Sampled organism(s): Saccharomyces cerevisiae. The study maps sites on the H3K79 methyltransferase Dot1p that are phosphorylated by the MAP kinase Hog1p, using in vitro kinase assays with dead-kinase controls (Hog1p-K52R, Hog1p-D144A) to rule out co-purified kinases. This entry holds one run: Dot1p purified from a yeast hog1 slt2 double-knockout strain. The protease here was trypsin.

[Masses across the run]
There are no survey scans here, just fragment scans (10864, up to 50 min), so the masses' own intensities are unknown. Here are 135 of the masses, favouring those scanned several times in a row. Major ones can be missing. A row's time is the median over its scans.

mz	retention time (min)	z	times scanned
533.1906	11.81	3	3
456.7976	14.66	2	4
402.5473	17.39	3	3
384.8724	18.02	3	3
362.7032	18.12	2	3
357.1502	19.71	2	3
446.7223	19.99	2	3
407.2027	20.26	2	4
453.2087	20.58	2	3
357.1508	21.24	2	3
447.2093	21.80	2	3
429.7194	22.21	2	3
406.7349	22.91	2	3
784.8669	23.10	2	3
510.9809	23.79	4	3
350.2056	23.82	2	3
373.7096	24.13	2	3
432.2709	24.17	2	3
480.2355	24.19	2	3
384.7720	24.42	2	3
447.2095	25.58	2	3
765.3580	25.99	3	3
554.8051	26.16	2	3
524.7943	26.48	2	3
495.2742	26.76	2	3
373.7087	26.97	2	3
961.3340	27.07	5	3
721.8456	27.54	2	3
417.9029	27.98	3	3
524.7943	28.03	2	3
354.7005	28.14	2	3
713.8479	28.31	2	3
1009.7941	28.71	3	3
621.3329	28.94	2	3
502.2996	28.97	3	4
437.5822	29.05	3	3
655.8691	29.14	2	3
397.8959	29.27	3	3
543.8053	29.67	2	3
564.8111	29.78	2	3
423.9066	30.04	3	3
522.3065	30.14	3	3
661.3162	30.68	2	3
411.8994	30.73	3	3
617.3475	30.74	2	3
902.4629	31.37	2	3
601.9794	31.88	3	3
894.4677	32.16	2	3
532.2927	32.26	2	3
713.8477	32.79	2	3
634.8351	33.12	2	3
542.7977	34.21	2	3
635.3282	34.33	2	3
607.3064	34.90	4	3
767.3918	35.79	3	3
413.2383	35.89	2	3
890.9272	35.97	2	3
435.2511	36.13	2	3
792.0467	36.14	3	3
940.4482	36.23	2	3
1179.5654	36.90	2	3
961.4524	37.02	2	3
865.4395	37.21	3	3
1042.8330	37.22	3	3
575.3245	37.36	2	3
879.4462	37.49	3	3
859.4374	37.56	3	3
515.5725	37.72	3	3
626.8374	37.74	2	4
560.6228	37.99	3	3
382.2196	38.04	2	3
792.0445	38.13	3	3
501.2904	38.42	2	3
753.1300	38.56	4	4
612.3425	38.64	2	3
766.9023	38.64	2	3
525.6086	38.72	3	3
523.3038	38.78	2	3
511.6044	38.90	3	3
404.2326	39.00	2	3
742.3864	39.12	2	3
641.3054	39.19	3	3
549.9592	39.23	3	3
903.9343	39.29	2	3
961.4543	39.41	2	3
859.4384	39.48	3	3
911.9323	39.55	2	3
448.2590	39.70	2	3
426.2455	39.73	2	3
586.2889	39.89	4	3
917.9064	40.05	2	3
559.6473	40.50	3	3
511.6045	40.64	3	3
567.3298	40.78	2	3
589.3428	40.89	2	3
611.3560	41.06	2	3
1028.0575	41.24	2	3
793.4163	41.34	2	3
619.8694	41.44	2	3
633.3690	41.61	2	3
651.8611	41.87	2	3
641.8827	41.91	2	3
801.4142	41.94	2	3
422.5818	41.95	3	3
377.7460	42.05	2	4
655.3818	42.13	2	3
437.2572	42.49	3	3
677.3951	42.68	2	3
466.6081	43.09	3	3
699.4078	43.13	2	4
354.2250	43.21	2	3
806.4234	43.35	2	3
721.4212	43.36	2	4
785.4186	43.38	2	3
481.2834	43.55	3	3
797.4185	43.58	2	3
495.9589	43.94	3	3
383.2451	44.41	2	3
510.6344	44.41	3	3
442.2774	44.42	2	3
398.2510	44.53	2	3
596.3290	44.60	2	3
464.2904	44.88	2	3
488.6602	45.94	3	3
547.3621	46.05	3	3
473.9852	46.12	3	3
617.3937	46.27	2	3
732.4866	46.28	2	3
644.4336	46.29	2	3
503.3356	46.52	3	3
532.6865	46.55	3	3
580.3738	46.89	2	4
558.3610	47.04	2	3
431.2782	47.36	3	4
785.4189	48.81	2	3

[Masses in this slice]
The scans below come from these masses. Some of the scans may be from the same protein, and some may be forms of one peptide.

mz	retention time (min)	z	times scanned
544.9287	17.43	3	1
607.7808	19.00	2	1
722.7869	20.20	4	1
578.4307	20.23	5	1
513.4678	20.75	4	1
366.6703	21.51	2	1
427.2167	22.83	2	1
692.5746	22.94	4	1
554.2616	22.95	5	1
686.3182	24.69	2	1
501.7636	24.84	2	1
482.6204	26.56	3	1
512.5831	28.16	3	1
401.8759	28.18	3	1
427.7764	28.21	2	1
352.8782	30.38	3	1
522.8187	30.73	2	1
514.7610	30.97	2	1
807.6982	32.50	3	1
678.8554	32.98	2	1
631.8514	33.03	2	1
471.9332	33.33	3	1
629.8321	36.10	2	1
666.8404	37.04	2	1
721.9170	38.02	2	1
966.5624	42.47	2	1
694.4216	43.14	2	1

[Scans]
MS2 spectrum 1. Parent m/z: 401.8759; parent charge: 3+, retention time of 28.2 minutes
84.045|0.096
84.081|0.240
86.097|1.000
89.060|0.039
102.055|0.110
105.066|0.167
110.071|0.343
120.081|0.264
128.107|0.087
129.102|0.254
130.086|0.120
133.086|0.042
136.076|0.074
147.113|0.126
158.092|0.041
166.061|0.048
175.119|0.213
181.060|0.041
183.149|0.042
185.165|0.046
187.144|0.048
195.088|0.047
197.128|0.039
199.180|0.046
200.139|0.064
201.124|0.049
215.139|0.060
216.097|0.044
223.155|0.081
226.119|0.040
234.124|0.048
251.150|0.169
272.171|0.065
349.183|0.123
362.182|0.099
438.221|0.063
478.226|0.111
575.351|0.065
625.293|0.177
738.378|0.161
Marked peaks: 175.12 y1 | 349.18 y3 | 478.23 y4 | 625.29 y5 | 738.38 y6 | 438.22 y7++ | 216.10 b2 | 158.09 y1-NH3 | 223.16 internal LH-CO | 251.15 internal LH | 84.05 imm E-H2O | 86.10 imm L/I | 102.06 imm E | 110.07 imm H | 120.08 imm F
Possible peptides:
  SQLHLFESSR	99%
From: F-box protein YLR352W (YLR352W, Q06479)

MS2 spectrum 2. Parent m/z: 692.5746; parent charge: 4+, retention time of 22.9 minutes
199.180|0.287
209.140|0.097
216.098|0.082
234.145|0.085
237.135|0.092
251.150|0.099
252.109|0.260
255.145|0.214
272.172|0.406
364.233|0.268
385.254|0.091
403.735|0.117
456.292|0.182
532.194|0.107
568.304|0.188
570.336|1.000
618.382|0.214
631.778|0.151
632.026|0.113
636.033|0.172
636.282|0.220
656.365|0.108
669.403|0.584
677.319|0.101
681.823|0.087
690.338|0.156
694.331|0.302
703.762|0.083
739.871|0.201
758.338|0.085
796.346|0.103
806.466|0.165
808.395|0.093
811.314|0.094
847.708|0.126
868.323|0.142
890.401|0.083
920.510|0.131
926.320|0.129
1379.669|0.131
Marked peaks: 272.17 y2 | 385.25 y3 | 456.29 y4 | 570.34 y5 | 669.40 y6 | 806.47 y7 | 403.74 y7++ | 920.51 y8 | 568.30 y10++ | 1379.67 y12 | 690.34 y12++ | 739.87 y13++ | 808.40 y14++ | 847.71 y22+++ | 636.03 y22++++ | 364.23 b3 | 255.15 y2-NH3 | 681.82 y12-NH3++ | 636.28 b11-H2O++ | 199.18 a2 | 209.14 internal HV-CO | 216.10 internal SQ | 237.14 internal HV | 251.15 internal IH | 252.11 internal HN
Possible peptides:
  IIHNEDDNNSHVEDSQNHVNAIPR	99%
From: F-box protein YLR352W (YLR352W, Q06479)

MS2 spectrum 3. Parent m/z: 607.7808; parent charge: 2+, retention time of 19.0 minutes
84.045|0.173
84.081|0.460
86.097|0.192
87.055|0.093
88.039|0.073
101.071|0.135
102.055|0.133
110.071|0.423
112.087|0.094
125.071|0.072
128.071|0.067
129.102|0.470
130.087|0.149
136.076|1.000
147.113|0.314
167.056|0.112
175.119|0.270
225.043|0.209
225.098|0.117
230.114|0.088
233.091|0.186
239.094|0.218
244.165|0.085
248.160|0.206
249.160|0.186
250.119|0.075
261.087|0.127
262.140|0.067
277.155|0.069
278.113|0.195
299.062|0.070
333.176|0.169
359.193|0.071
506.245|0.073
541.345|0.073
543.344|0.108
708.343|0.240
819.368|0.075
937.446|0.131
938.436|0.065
Marked peaks: 147.11 y1 | 248.16 y2 | 506.25 y4 | 708.34 y6 | 937.45 y8 | 278.11 b2 | 129.10 y1-H2O | 130.09 y1-NH3 | 359.19 y3-H2O | 819.37 y7-NH3 | 261.09 b2-NH3 | 250.12 a2 | 84.05 imm E-H2O | 84.08 imm K-NH3 | 87.06 imm N | 101.07 imm Q | 102.06 imm E | 136.08 imm Y
Possible peptides:
  YNTQTTEETK	99%
From: Uncharacterized protein YGR266W (YGR266W, P53326)

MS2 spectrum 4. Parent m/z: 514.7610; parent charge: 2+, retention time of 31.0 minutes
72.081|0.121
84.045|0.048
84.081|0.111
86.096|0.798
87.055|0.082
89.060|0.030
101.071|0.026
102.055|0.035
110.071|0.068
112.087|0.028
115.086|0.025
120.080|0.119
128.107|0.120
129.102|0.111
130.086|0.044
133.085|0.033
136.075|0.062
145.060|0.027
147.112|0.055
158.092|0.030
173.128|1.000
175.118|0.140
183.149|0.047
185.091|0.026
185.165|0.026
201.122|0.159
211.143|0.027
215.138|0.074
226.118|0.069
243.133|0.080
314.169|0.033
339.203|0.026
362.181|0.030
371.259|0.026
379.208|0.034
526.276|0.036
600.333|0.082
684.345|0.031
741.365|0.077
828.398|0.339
Marked peaks: 175.12 y1 | 379.21 y3 | 526.28 y4 | 314.17 y5++ | 684.35 y6 | 741.37 y7 | 828.40 y8 | 201.12 b2 | 158.09 y1-NH3 | 362.18 y3-NH3 | 173.13 a2 | 145.06 internal SG | 86.10 imm L/I | 112.09 imm R-NH3 | 120.08 imm F
Possible peptides:
  SISGGTFGFR	99%
From: Protein HBT1 (HBT1, Q07653)

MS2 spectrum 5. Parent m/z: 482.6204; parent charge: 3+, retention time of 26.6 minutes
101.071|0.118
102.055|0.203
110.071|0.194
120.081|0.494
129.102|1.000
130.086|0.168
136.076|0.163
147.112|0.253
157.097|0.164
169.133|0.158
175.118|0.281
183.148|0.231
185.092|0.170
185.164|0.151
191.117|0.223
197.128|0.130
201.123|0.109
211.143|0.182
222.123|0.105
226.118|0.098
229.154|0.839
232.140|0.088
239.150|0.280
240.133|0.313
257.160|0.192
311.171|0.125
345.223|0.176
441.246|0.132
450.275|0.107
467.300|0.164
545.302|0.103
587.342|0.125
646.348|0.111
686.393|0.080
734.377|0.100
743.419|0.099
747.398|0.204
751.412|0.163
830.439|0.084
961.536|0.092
Marked peaks: none made
Possible peptides: not identified

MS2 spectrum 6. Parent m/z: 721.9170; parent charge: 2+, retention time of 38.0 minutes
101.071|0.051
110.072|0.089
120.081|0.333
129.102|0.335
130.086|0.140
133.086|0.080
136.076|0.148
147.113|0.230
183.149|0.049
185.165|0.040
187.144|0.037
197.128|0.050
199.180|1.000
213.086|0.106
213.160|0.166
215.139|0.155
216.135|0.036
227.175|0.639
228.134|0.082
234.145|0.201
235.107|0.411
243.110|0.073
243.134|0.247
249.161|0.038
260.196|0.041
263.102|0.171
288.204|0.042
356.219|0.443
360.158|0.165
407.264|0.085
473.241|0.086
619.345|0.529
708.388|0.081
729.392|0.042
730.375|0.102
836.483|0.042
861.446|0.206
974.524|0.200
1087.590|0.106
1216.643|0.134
Marked peaks: 147.11 y1 | 260.20 y2 | 407.26 y3 | 619.35 y5 | 861.45 y7 | 974.52 y8 | 227.18 b2 | 356.22 b3 | 129.10 y1-H2O | 130.09 y1-NH3 | 729.39 y6-H2O | 730.38 y6-NH3 | 199.18 a2 | 213.09 internal PD | 215.14 internal IE-CO | 228.13 internal IN | 235.11 internal DF-CO | 243.11 internal NQ | 243.13 internal IE | 263.10 internal DF | 360.16 internal PDF | 473.24 internal PDFL | 101.07 imm Q | 120.08 imm F
Possible peptides:
  IIEIINQPDFLK	99%
From: F-box protein YLR352W (YLR352W, Q06479)

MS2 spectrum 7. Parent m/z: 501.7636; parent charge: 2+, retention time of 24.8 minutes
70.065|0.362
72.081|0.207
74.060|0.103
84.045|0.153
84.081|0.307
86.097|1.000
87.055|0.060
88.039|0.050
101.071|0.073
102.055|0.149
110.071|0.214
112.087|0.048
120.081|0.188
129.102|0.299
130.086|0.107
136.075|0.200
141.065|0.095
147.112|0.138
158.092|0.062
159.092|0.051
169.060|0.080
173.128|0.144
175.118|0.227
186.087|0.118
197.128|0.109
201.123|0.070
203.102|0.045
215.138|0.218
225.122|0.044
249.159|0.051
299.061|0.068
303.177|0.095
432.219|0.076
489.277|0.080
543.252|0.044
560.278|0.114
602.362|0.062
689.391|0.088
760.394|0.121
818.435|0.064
Marked peaks: 175.12 y1 | 303.18 y2 | 432.22 y3 | 560.28 y4 | 760.39 y6 | 158.09 y1-NH3 | 543.25 y4-NH3 | 225.12 b2-H2O | 102.06 a1 | 215.14 a2 | 84.05 imm E-H2O | 86.10 imm L/I | 101.07 imm Q | 112.09 imm R-NH3
Possible peptides:
  ELSLQEQR	99%
From: F-box protein YLR352W (YLR352W, Q06479)

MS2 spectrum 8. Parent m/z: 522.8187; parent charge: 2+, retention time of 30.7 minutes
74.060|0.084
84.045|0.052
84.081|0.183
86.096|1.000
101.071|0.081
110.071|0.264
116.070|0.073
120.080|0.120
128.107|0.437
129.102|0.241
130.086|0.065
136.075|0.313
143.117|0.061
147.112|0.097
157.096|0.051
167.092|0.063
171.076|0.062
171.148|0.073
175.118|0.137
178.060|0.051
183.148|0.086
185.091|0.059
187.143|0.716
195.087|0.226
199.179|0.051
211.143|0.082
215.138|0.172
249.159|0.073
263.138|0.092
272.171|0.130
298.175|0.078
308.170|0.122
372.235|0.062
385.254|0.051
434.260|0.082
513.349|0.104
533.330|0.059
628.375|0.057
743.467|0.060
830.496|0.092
Marked peaks: 147.11 y1 | 434.26 y4 | 533.33 y5 | 743.47 y7 | 372.24 y7++ | 830.50 y8 | 215.14 b2 | 129.10 y1-H2O | 130.09 y1-NH3 | 74.06 a1 | 187.14 a2 | 157.10 internal SP-CO | 183.15 internal PL-CO | 185.09 internal SP | 211.14 internal PL | 298.18 internal ISP | 84.08 imm K-NH3 | 86.10 imm L/I
Possible peptides:
  TISPLVSVTK	99%
From: Dual specificity protein kinase YAK1 (YAK1, P14680)

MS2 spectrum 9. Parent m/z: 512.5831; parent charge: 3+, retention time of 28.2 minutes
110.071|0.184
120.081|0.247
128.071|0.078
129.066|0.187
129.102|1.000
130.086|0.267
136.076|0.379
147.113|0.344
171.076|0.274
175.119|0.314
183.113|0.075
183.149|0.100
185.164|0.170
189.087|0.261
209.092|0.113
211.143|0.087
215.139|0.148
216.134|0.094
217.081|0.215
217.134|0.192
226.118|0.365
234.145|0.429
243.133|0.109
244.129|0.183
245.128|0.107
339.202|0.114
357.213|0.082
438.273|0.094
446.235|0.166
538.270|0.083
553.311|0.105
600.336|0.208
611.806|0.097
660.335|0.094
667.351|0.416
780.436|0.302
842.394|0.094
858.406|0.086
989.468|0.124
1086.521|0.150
Marked peaks: 147.11 y1 | 234.15 y2 | 538.27 y9++ | 611.81 y10++ | 660.34 y11++ | 217.08 b2 | 129.10 y1-H2O | 130.09 y1-NH3 | 216.13 y2-H2O | 189.09 a2 | 120.08 imm F
Possible peptides:
  TDPFLNRDDLDSK	90%
From: F-box protein YLR352W (YLR352W, Q06479)

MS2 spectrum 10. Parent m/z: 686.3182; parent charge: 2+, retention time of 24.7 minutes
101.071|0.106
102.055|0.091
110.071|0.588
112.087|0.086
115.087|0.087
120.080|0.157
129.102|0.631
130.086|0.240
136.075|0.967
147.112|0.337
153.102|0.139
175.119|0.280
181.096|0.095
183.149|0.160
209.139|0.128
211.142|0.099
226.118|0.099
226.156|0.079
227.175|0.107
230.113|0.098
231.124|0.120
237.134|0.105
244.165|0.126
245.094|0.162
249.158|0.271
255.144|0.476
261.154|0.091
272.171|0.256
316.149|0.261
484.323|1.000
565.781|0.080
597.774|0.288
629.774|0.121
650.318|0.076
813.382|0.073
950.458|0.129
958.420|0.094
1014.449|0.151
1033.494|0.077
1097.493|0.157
Marked peaks: 147.11 y1 | 650.32 y5 | 813.38 y6 | 1014.45 y8 | 629.77 y10++ | 211.14 b2 | 129.10 y1-H2O | 130.09 y1-NH3 | 950.46 y8-CH4SO | 1097.49 y9-CH4SO | 597.77 y10-CH4SO++ | 183.15 a2 | 101.07 imm Q | 102.06 imm E | 136.08 imm Y
Possible peptides:
  LPM(+15.99)SNYEQM(+15.99)VK	99%
From: Uncharacterized protein YGR266W (YGR266W, P53326)

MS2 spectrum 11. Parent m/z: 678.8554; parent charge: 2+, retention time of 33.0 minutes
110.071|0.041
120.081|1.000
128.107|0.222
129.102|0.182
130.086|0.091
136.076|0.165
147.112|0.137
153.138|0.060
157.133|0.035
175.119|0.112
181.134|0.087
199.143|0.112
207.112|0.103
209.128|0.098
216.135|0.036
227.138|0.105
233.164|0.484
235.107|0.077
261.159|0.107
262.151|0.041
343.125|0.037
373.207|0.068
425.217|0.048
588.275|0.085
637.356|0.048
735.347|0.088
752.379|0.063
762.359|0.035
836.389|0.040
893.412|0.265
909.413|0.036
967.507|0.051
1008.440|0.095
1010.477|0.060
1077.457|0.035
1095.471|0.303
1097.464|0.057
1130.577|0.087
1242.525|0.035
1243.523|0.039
Marked peaks: 147.11 y1 | 735.35 y7 | 836.39 y8 | 261.16 b2 | 129.10 y1-H2O | 130.09 y1-NH3 | 233.16 a2 | 120.08 imm F
Possible peptides:
  IFLFTDDSGTIK	90%
From: DNA damage-binding protein CMR1 (CMR1, Q12510)
Apparently also in the isolation window: LFSDGTFYYSR, 2+, precursor 678.32. Ions: 175.12 y1 | 262.15 y2 | 425.22 y3 | 588.28 y4 | 893.41 y7 | 1008.44 y8 | 1095.47 y9

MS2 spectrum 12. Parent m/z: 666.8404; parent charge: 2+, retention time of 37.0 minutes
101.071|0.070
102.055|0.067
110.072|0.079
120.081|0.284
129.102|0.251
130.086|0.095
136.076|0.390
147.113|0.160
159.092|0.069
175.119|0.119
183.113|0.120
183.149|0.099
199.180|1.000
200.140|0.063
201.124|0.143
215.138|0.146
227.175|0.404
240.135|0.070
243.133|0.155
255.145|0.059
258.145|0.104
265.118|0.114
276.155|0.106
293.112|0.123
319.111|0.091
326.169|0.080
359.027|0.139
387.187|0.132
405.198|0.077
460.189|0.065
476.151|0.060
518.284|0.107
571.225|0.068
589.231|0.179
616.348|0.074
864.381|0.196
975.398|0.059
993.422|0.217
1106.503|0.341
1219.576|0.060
Marked peaks: 147.11 y1 | 993.42 y7 | 1106.50 y8 | 1219.58 y9 | 227.18 b2 | 129.10 y1-H2O | 130.09 y1-NH3 | 199.18 a2 | 265.12 internal YE-CO | 293.11 internal YE | 102.06 imm E | 120.08 imm F | 136.08 imm Y
Possible peptides:
  LLLYYEDEFK	85%
From: Uncharacterized protein YOL159C-A (YOL159C-A, Q3E769)

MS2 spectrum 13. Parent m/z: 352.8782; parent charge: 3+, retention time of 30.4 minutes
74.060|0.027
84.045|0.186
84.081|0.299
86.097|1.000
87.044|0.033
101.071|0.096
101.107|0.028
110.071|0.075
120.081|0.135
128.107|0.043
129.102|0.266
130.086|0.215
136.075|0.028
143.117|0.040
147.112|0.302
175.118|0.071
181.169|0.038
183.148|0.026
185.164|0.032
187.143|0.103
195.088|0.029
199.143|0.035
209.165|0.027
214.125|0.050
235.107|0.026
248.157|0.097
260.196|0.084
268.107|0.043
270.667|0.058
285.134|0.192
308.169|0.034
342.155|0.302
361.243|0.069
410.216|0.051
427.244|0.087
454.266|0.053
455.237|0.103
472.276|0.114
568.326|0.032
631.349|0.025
Marked peaks: 147.11 y1 | 74.06 y1++ | 260.20 y2 | 361.24 y3 | 285.13 b2 | 342.16 b3 | 455.24 b4 | 568.33 b5 | 129.10 y1-H2O | 130.09 y1-NH3 | 472.28 y4-NH3 | 427.24 a4 | 195.09 internal HG | 308.17 internal HGL | 84.05 imm Q-NH3 | 84.08 imm K-NH3 | 86.10 imm L/I | 101.07 imm Q | 101.11 imm K | 110.07 imm H | 120.08 imm F
Possible peptides:
  FHGLLQTLK	99%
From: F-box protein YLR352W (YLR352W, Q06479)

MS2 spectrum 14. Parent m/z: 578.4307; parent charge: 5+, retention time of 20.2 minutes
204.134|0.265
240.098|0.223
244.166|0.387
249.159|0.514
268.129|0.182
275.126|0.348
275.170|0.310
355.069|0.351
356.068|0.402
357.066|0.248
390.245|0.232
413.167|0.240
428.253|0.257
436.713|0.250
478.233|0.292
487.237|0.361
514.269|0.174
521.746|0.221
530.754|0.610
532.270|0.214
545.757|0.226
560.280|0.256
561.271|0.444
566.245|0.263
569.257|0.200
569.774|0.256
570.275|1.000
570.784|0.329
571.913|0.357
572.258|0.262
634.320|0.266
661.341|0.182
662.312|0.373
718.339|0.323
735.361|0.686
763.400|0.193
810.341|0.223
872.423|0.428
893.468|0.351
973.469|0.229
Marked peaks: 204.13 y2 | 275.17 y3 | 532.27 y5 | 718.34 y7 | 275.13 b2 | 566.25 b4 | 413.17 b7++
Possible peptides:
  HHQYGSDEGEQDYHDDEQGEEQAGK	90%
From: Protein HBT1 (HBT1, Q07653)

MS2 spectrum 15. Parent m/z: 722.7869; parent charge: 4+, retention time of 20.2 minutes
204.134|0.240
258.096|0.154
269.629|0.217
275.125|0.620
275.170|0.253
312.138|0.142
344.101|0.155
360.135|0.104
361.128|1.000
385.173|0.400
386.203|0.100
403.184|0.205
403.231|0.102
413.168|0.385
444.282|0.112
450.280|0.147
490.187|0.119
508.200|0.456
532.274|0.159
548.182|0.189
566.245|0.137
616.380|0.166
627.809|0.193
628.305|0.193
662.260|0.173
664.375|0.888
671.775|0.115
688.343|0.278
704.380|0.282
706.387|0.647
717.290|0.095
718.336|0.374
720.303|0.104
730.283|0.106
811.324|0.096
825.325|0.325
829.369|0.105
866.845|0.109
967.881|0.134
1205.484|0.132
Same neutral mass as scan 14, in a different charge state and at about the same time. Shared peaks include scan 14's b2, b4, b7++, y2, y3, y5 and y7.
Marked peaks: 204.13 y2 | 275.17 y3 | 403.23 y4 | 532.27 y5 | 718.34 y7 | 1205.48 y11 | 671.78 y12++ | 967.88 y17++ | 275.13 b2 | 403.18 b3 | 566.25 b4 | 312.14 b5++ | 825.33 b7 | 413.17 b7++ | 386.20 y4-NH3 | 829.37 y8-NH3 | 385.17 b3-H2O
Possible peptides:
  HHQYGSDEGEQDYHDDEQGEEQAGK	99%
From: Protein HBT1 (HBT1, Q07653)

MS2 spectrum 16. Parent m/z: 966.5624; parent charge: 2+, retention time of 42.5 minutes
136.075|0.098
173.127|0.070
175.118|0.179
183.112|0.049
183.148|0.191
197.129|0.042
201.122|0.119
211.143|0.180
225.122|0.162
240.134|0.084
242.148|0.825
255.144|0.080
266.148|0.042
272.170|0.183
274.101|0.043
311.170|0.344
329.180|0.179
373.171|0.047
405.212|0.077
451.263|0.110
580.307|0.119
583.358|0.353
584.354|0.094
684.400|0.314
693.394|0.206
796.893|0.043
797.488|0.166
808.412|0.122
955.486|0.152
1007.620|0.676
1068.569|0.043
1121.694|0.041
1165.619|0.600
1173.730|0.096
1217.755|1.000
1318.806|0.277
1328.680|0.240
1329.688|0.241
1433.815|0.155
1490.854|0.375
Marked peaks: 175.12 y1 | 272.17 y2 | 583.36 y5 | 684.40 y6 | 797.49 y7 | 1007.62 y9 | 1217.76 y11 | 1318.81 y12 | 1433.82 y13 | 1490.85 y14 | 242.15 b3 | 329.18 b4 | 255.14 y2-NH3 | 311.17 b4-H2O | 173.13 internal IS-CO | 183.11 internal IS-H2O | 183.15 internal PL-CO | 201.12 internal IS | 211.14 internal PL | 274.10 internal GDT | 373.17 internal SLGD
Possible peptides:
  GAISLGDTPLPIITPTLPR	99%
From: F-box protein YLR352W (YLR352W, Q06479)

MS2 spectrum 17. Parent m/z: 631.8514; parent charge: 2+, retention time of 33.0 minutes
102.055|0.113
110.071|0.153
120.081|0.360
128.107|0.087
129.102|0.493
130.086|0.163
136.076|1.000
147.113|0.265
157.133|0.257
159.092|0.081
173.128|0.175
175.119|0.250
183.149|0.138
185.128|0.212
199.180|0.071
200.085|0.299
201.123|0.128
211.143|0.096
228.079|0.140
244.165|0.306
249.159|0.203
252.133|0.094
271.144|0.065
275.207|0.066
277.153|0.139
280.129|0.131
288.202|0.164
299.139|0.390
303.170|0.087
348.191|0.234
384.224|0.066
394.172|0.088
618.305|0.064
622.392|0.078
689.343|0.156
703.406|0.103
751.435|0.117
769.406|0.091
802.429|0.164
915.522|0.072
Marked peaks: 147.11 y1 | 348.19 y3 | 201.12 b2 | 802.43 b8 | 129.10 y1-H2O | 130.09 y1-NH3 | 173.13 a2 | 102.06 imm E
Possible peptides:
  SIESISGKISNK	55%
From: UPF0744 protein YSC83 (YSC83, P32792), if the peptide is right

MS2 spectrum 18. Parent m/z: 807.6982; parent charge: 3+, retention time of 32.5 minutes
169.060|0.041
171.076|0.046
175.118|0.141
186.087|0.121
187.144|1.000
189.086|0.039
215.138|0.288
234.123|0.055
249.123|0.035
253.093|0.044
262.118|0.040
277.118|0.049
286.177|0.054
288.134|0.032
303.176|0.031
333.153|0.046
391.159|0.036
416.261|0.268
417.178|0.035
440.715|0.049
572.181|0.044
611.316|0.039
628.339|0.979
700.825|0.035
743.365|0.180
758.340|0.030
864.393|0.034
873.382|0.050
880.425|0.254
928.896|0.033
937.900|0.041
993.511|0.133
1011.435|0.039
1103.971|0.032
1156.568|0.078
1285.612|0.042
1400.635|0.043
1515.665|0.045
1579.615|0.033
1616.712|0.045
Marked peaks: 175.12 y1 | 303.18 y2 | 416.26 y3 | 628.34 y5 | 743.37 y6 | 880.43 y7 | 440.72 y7++ | 993.51 y8 | 1156.57 y9 | 1285.61 y10 | 1400.64 y11 | 700.83 y11++ | 1515.67 y12 | 758.34 y12++ | 1616.71 y13 | 873.38 y14++ | 937.90 y15++ | 1011.44 y16++ | 1103.97 y18++ | 215.14 b2 | 286.18 b3 | 611.32 y5-NH3 | 928.90 y15-H2O++ | 187.14 a2 | 186.09 internal AN | 234.12 internal NF-CO | 249.12 internal FE-CO | 253.09 internal HD | 262.12 internal NF | 277.12 internal FE | 333.15 internal ANF | 391.16 internal NFE
Possible peptides:
  TIANFEETDDEYLHDPDLQR	99%
From: F-box protein YLR352W (YLR352W, Q06479)

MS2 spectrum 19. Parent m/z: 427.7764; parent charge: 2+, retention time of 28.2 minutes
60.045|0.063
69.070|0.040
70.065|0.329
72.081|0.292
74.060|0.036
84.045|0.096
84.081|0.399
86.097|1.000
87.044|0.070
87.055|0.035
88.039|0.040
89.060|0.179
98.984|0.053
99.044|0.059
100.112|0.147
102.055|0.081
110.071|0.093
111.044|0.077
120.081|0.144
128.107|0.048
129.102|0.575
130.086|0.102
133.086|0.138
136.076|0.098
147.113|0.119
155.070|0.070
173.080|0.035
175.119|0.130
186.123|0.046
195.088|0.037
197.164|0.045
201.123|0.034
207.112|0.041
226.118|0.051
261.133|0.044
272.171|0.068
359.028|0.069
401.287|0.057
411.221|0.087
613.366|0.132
Marked peaks: 175.12 y1 | 401.29 y3 | 613.37 y5 | 70.07 imm P | 84.08 imm K-NH3 | 86.10 imm L/I | 88.04 imm D
Possible peptides:
  KLPDIIR	85%
From: Dual specificity protein kinase YAK1 (YAK1, P14680)

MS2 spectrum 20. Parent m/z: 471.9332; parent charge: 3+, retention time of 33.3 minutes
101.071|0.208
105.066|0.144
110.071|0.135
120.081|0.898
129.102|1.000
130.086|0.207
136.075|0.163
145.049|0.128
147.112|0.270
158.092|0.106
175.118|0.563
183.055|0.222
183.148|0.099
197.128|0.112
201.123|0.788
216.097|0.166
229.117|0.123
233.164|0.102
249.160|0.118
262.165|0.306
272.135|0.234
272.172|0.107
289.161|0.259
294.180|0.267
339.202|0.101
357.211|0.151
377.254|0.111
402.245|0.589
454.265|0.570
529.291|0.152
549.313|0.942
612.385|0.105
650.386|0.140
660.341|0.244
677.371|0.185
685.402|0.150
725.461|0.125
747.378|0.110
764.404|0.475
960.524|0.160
Marked peaks: 175.12 y1 | 289.16 y2 | 402.25 y3 | 549.31 y4 | 677.37 y5 | 764.40 y6 | 960.52 y8 | 529.29 y9++ | 229.12 b2 | 357.21 b3 | 454.27 b4 | 650.39 b6 | 158.09 y1-NH3 | 272.14 y2-NH3 | 660.34 y5-NH3 | 747.38 y6-NH3 | 339.20 b3-H2O | 201.12 a2 | 197.13 internal PV | 216.10 internal SQ | 294.18 internal PPV | 101.07 imm Q | 120.08 imm F
Possible peptides:
  DLKPPVSQFLNR	99%
From: F-box protein YLR352W (YLR352W, Q06479)

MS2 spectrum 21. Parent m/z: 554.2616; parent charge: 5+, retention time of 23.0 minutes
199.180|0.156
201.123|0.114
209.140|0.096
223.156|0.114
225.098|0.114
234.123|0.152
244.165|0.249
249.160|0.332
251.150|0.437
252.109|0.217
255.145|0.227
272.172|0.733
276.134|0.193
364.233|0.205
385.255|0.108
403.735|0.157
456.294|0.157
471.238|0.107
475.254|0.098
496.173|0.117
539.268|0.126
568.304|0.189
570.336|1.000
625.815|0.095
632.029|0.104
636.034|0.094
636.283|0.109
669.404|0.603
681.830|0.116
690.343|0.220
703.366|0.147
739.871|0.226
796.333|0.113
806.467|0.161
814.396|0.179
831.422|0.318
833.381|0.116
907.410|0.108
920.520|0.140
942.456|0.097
The same neutral mass as scan 2, at another charge and at about the same time. Shared peaks include scan 2's y4, y5, y6, y7, y7++, y10++, y12++ and y13++.
Marked peaks: 272.17 y2 | 385.26 y3 | 456.29 y4 | 570.34 y5 | 669.40 y6 | 806.47 y7 | 403.74 y7++ | 568.30 y10++ | 625.82 y11++ | 690.34 y12++ | 739.87 y13++ | 539.27 y14+++ | 364.23 b3 | 255.15 y2-NH3 | 681.83 y12-NH3++ | 199.18 a2 | 223.16 internal IH-CO | 225.10 internal SH | 251.15 internal IH | 252.11 internal HN
Possible peptides:
  IIHNEDDNNSHVEDSQNHVNAIPR	95%
From: F-box protein YLR352W (YLR352W, Q06479)

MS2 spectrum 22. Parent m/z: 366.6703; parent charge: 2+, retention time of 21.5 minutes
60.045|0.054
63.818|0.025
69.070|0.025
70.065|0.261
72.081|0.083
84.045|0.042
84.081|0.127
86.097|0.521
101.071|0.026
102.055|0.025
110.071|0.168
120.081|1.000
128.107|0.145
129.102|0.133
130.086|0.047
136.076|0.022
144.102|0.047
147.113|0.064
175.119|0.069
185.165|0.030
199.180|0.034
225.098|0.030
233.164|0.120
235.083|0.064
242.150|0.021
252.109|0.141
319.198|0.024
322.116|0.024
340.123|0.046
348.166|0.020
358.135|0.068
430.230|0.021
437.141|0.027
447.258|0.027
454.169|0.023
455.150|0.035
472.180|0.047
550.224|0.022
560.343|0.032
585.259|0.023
Marked peaks: none made
Possible peptides: unidentified

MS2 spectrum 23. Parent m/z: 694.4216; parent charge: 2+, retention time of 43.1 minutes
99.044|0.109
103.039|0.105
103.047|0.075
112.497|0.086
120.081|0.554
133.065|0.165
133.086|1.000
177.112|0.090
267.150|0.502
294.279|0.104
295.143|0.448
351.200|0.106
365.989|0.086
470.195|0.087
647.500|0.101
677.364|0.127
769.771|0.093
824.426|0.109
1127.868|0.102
Marked peaks: none made
Possible peptides: unknown

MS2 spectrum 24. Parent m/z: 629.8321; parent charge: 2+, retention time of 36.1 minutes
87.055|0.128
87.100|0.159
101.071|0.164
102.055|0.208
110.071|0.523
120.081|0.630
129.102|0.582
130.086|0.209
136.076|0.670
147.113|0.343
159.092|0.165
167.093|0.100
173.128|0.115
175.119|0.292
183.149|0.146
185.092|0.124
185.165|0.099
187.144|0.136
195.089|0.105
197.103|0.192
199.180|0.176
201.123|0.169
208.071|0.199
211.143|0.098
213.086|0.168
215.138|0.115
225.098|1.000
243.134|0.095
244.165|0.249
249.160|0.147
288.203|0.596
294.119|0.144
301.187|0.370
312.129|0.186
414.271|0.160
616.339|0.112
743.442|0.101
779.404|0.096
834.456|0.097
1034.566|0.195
Marked peaks: 147.11 y1 | 244.17 y2 | 301.19 y3 | 414.27 y4 | 834.46 y7 | 1034.57 y9 | 225.10 b2 | 312.13 b3 | 129.10 y1-H2O | 130.09 y1-NH3 | 294.12 b3-H2O | 197.10 a2 | 173.13 internal SI-CO | 201.12 internal SI | 110.07 imm H | 120.08 imm F | 159.09 imm W
Possible peptides:
  SHSIFSWLGPK	99%
From: Uncharacterized protein YGR266W (YGR266W, P53326)

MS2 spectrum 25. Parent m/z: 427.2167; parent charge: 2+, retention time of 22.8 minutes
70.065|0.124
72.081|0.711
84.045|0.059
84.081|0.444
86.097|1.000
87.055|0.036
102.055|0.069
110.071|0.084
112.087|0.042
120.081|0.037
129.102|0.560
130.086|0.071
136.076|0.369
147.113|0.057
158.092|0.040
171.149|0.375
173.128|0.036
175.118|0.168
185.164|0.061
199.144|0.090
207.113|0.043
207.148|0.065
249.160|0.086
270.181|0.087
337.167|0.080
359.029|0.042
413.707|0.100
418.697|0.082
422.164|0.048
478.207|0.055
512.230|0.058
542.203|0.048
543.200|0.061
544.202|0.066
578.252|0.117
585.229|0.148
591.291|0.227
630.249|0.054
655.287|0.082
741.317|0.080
Marked peaks: none made
Possible peptides: no confident match

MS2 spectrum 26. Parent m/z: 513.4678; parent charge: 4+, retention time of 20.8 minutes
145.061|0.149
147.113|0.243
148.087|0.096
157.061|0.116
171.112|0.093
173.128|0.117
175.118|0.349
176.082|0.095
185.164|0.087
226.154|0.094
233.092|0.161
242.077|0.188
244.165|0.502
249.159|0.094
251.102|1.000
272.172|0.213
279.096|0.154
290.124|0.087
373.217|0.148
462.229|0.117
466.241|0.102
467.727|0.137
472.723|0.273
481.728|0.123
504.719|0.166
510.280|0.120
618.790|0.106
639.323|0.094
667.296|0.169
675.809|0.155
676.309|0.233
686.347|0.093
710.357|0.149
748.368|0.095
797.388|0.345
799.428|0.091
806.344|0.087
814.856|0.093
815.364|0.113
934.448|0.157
Marked peaks: 175.12 y1 | 272.17 y2 | 373.22 y3 | 510.28 y4 | 639.32 y5 | 710.36 y6 | 797.39 y7 | 934.45 y8 | 467.73 y8++ | 618.79 y11++ | 675.81 y12++ | 814.86 y14++ | 145.06 b2 | 667.30 y12-NH3++ | 806.34 y14-NH3++ | 242.08 b3-H2O | 676.31 y12++ isotope | 815.36 y14++ isotope
Possible peptides:
  GSDYDYNNSTHSAEHTPR	99%
From: Protein HBT1 (HBT1, Q07653)

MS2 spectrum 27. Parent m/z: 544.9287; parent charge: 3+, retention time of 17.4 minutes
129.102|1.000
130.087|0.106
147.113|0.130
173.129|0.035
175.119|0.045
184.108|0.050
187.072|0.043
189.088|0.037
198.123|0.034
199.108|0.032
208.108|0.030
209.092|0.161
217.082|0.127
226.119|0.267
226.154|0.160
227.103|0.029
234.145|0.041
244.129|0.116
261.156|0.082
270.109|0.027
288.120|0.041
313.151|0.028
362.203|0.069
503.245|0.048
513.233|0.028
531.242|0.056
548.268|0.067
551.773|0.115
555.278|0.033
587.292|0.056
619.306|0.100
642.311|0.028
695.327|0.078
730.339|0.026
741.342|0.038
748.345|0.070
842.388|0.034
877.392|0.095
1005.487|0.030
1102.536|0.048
Marked peaks: 147.11 y1 | 261.16 y2 | 362.20 y3 | 548.27 y5 | 619.31 y6 | 748.35 y7 | 877.39 y8 | 1005.49 y9 | 503.25 y9++ | 1102.54 y10 | 551.77 y10++ | 587.29 y11++ | 695.33 y13++ | 244.13 b2 | 531.24 b5 | 129.10 y1-H2O | 130.09 y1-NH3 | 730.34 y7-H2O | 226.12 b2-H2O | 227.10 b2-NH3 | 313.15 b3-H2O | 513.23 b5-H2O | 187.07 internal GE | 189.09 internal SE-CO | 217.08 internal SE | 226.15 internal PK | 270.11 internal SEA-H2O | 288.12 internal SEA | 555.28 internal PKEEA
Possible peptides:
  DKSEAPKEEAGETNK	99%
From: Heat shock protein 42 (HSP42, Q12329)

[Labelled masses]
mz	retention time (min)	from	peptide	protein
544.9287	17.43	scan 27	DKSEAPKEEAGETNK	HSP42
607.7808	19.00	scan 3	YNTQTTEETK	YGR266W
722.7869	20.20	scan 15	HHQYGSDEGEQDYHDDEQGEEQAGK	HBT1
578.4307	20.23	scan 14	HHQYGSDEGEQDYHDDEQGEEQAGK	HBT1
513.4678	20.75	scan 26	GSDYDYNNSTHSAEHTPR	HBT1
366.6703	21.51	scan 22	no label	-
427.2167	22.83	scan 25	no label	-
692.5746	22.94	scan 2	IIHNEDDNNSHVEDSQNHVNAIPR	YLR352W
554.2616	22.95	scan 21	IIHNEDDNNSHVEDSQNHVNAIPR	YLR352W
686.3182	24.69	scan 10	LPM(+15.99)SNYEQM(+15.99)VK	YGR266W
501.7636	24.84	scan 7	ELSLQEQR	YLR352W
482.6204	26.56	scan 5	no label	-
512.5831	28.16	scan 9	TDPFLNRDDLDSK	YLR352W
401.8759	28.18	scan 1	SQLHLFESSR	YLR352W
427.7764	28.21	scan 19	KLPDIIR	YAK1
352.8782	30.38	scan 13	FHGLLQTLK	YLR352W
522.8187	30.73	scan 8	TISPLVSVTK	YAK1
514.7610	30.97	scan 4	SISGGTFGFR	HBT1
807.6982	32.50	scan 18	TIANFEETDDEYLHDPDLQR	YLR352W
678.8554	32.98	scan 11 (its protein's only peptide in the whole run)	IFLFTDDSGTIK	CMR1 (rests on one peptide)
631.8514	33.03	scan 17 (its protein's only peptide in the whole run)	SIESISGKISNK (uncertain)	YSC83, if the peptide is right (rests on one peptide)
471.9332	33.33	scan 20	DLKPPVSQFLNR	YLR352W
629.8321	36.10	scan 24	SHSIFSWLGPK	YGR266W
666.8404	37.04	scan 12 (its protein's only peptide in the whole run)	LLLYYEDEFK	YOL159C-A (rests on one peptide)
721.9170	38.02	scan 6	IIEIINQPDFLK	YLR352W
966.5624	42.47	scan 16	GAISLGDTPLPIITPTLPR	YLR352W
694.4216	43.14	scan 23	no label	-

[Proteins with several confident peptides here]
- Scans 1, 2, 6, 7, 9, 13, 16, 18, 20 and 21: 9 peptides of F-box protein YLR352W (YLR352W, Q06479). These scans cover residues 84-92, 503-515, 528-539, 565-576, 578-596, 601-624, 671-678, 691-710 and 713-722 of its 807 residues.
- Scans 3, 10 and 24: 3 peptides of Uncharacterized protein YGR266W (YGR266W, P53326). These scans cover residues 118-128, 221-230 and 350-360 of its 701 residues.
- Scans 4, 14, 15 and 26: 3 peptides of Protein HBT1 (HBT1, Q07653). These scans cover residues 982-1024 and 1034-1043 of its 1046 residues.
- Scans 8 and 19: 2 peptides of Dual specificity protein kinase YAK1 (YAK1, P14680). These scans cover residues 300-309 and 646-652 of its 807 residues.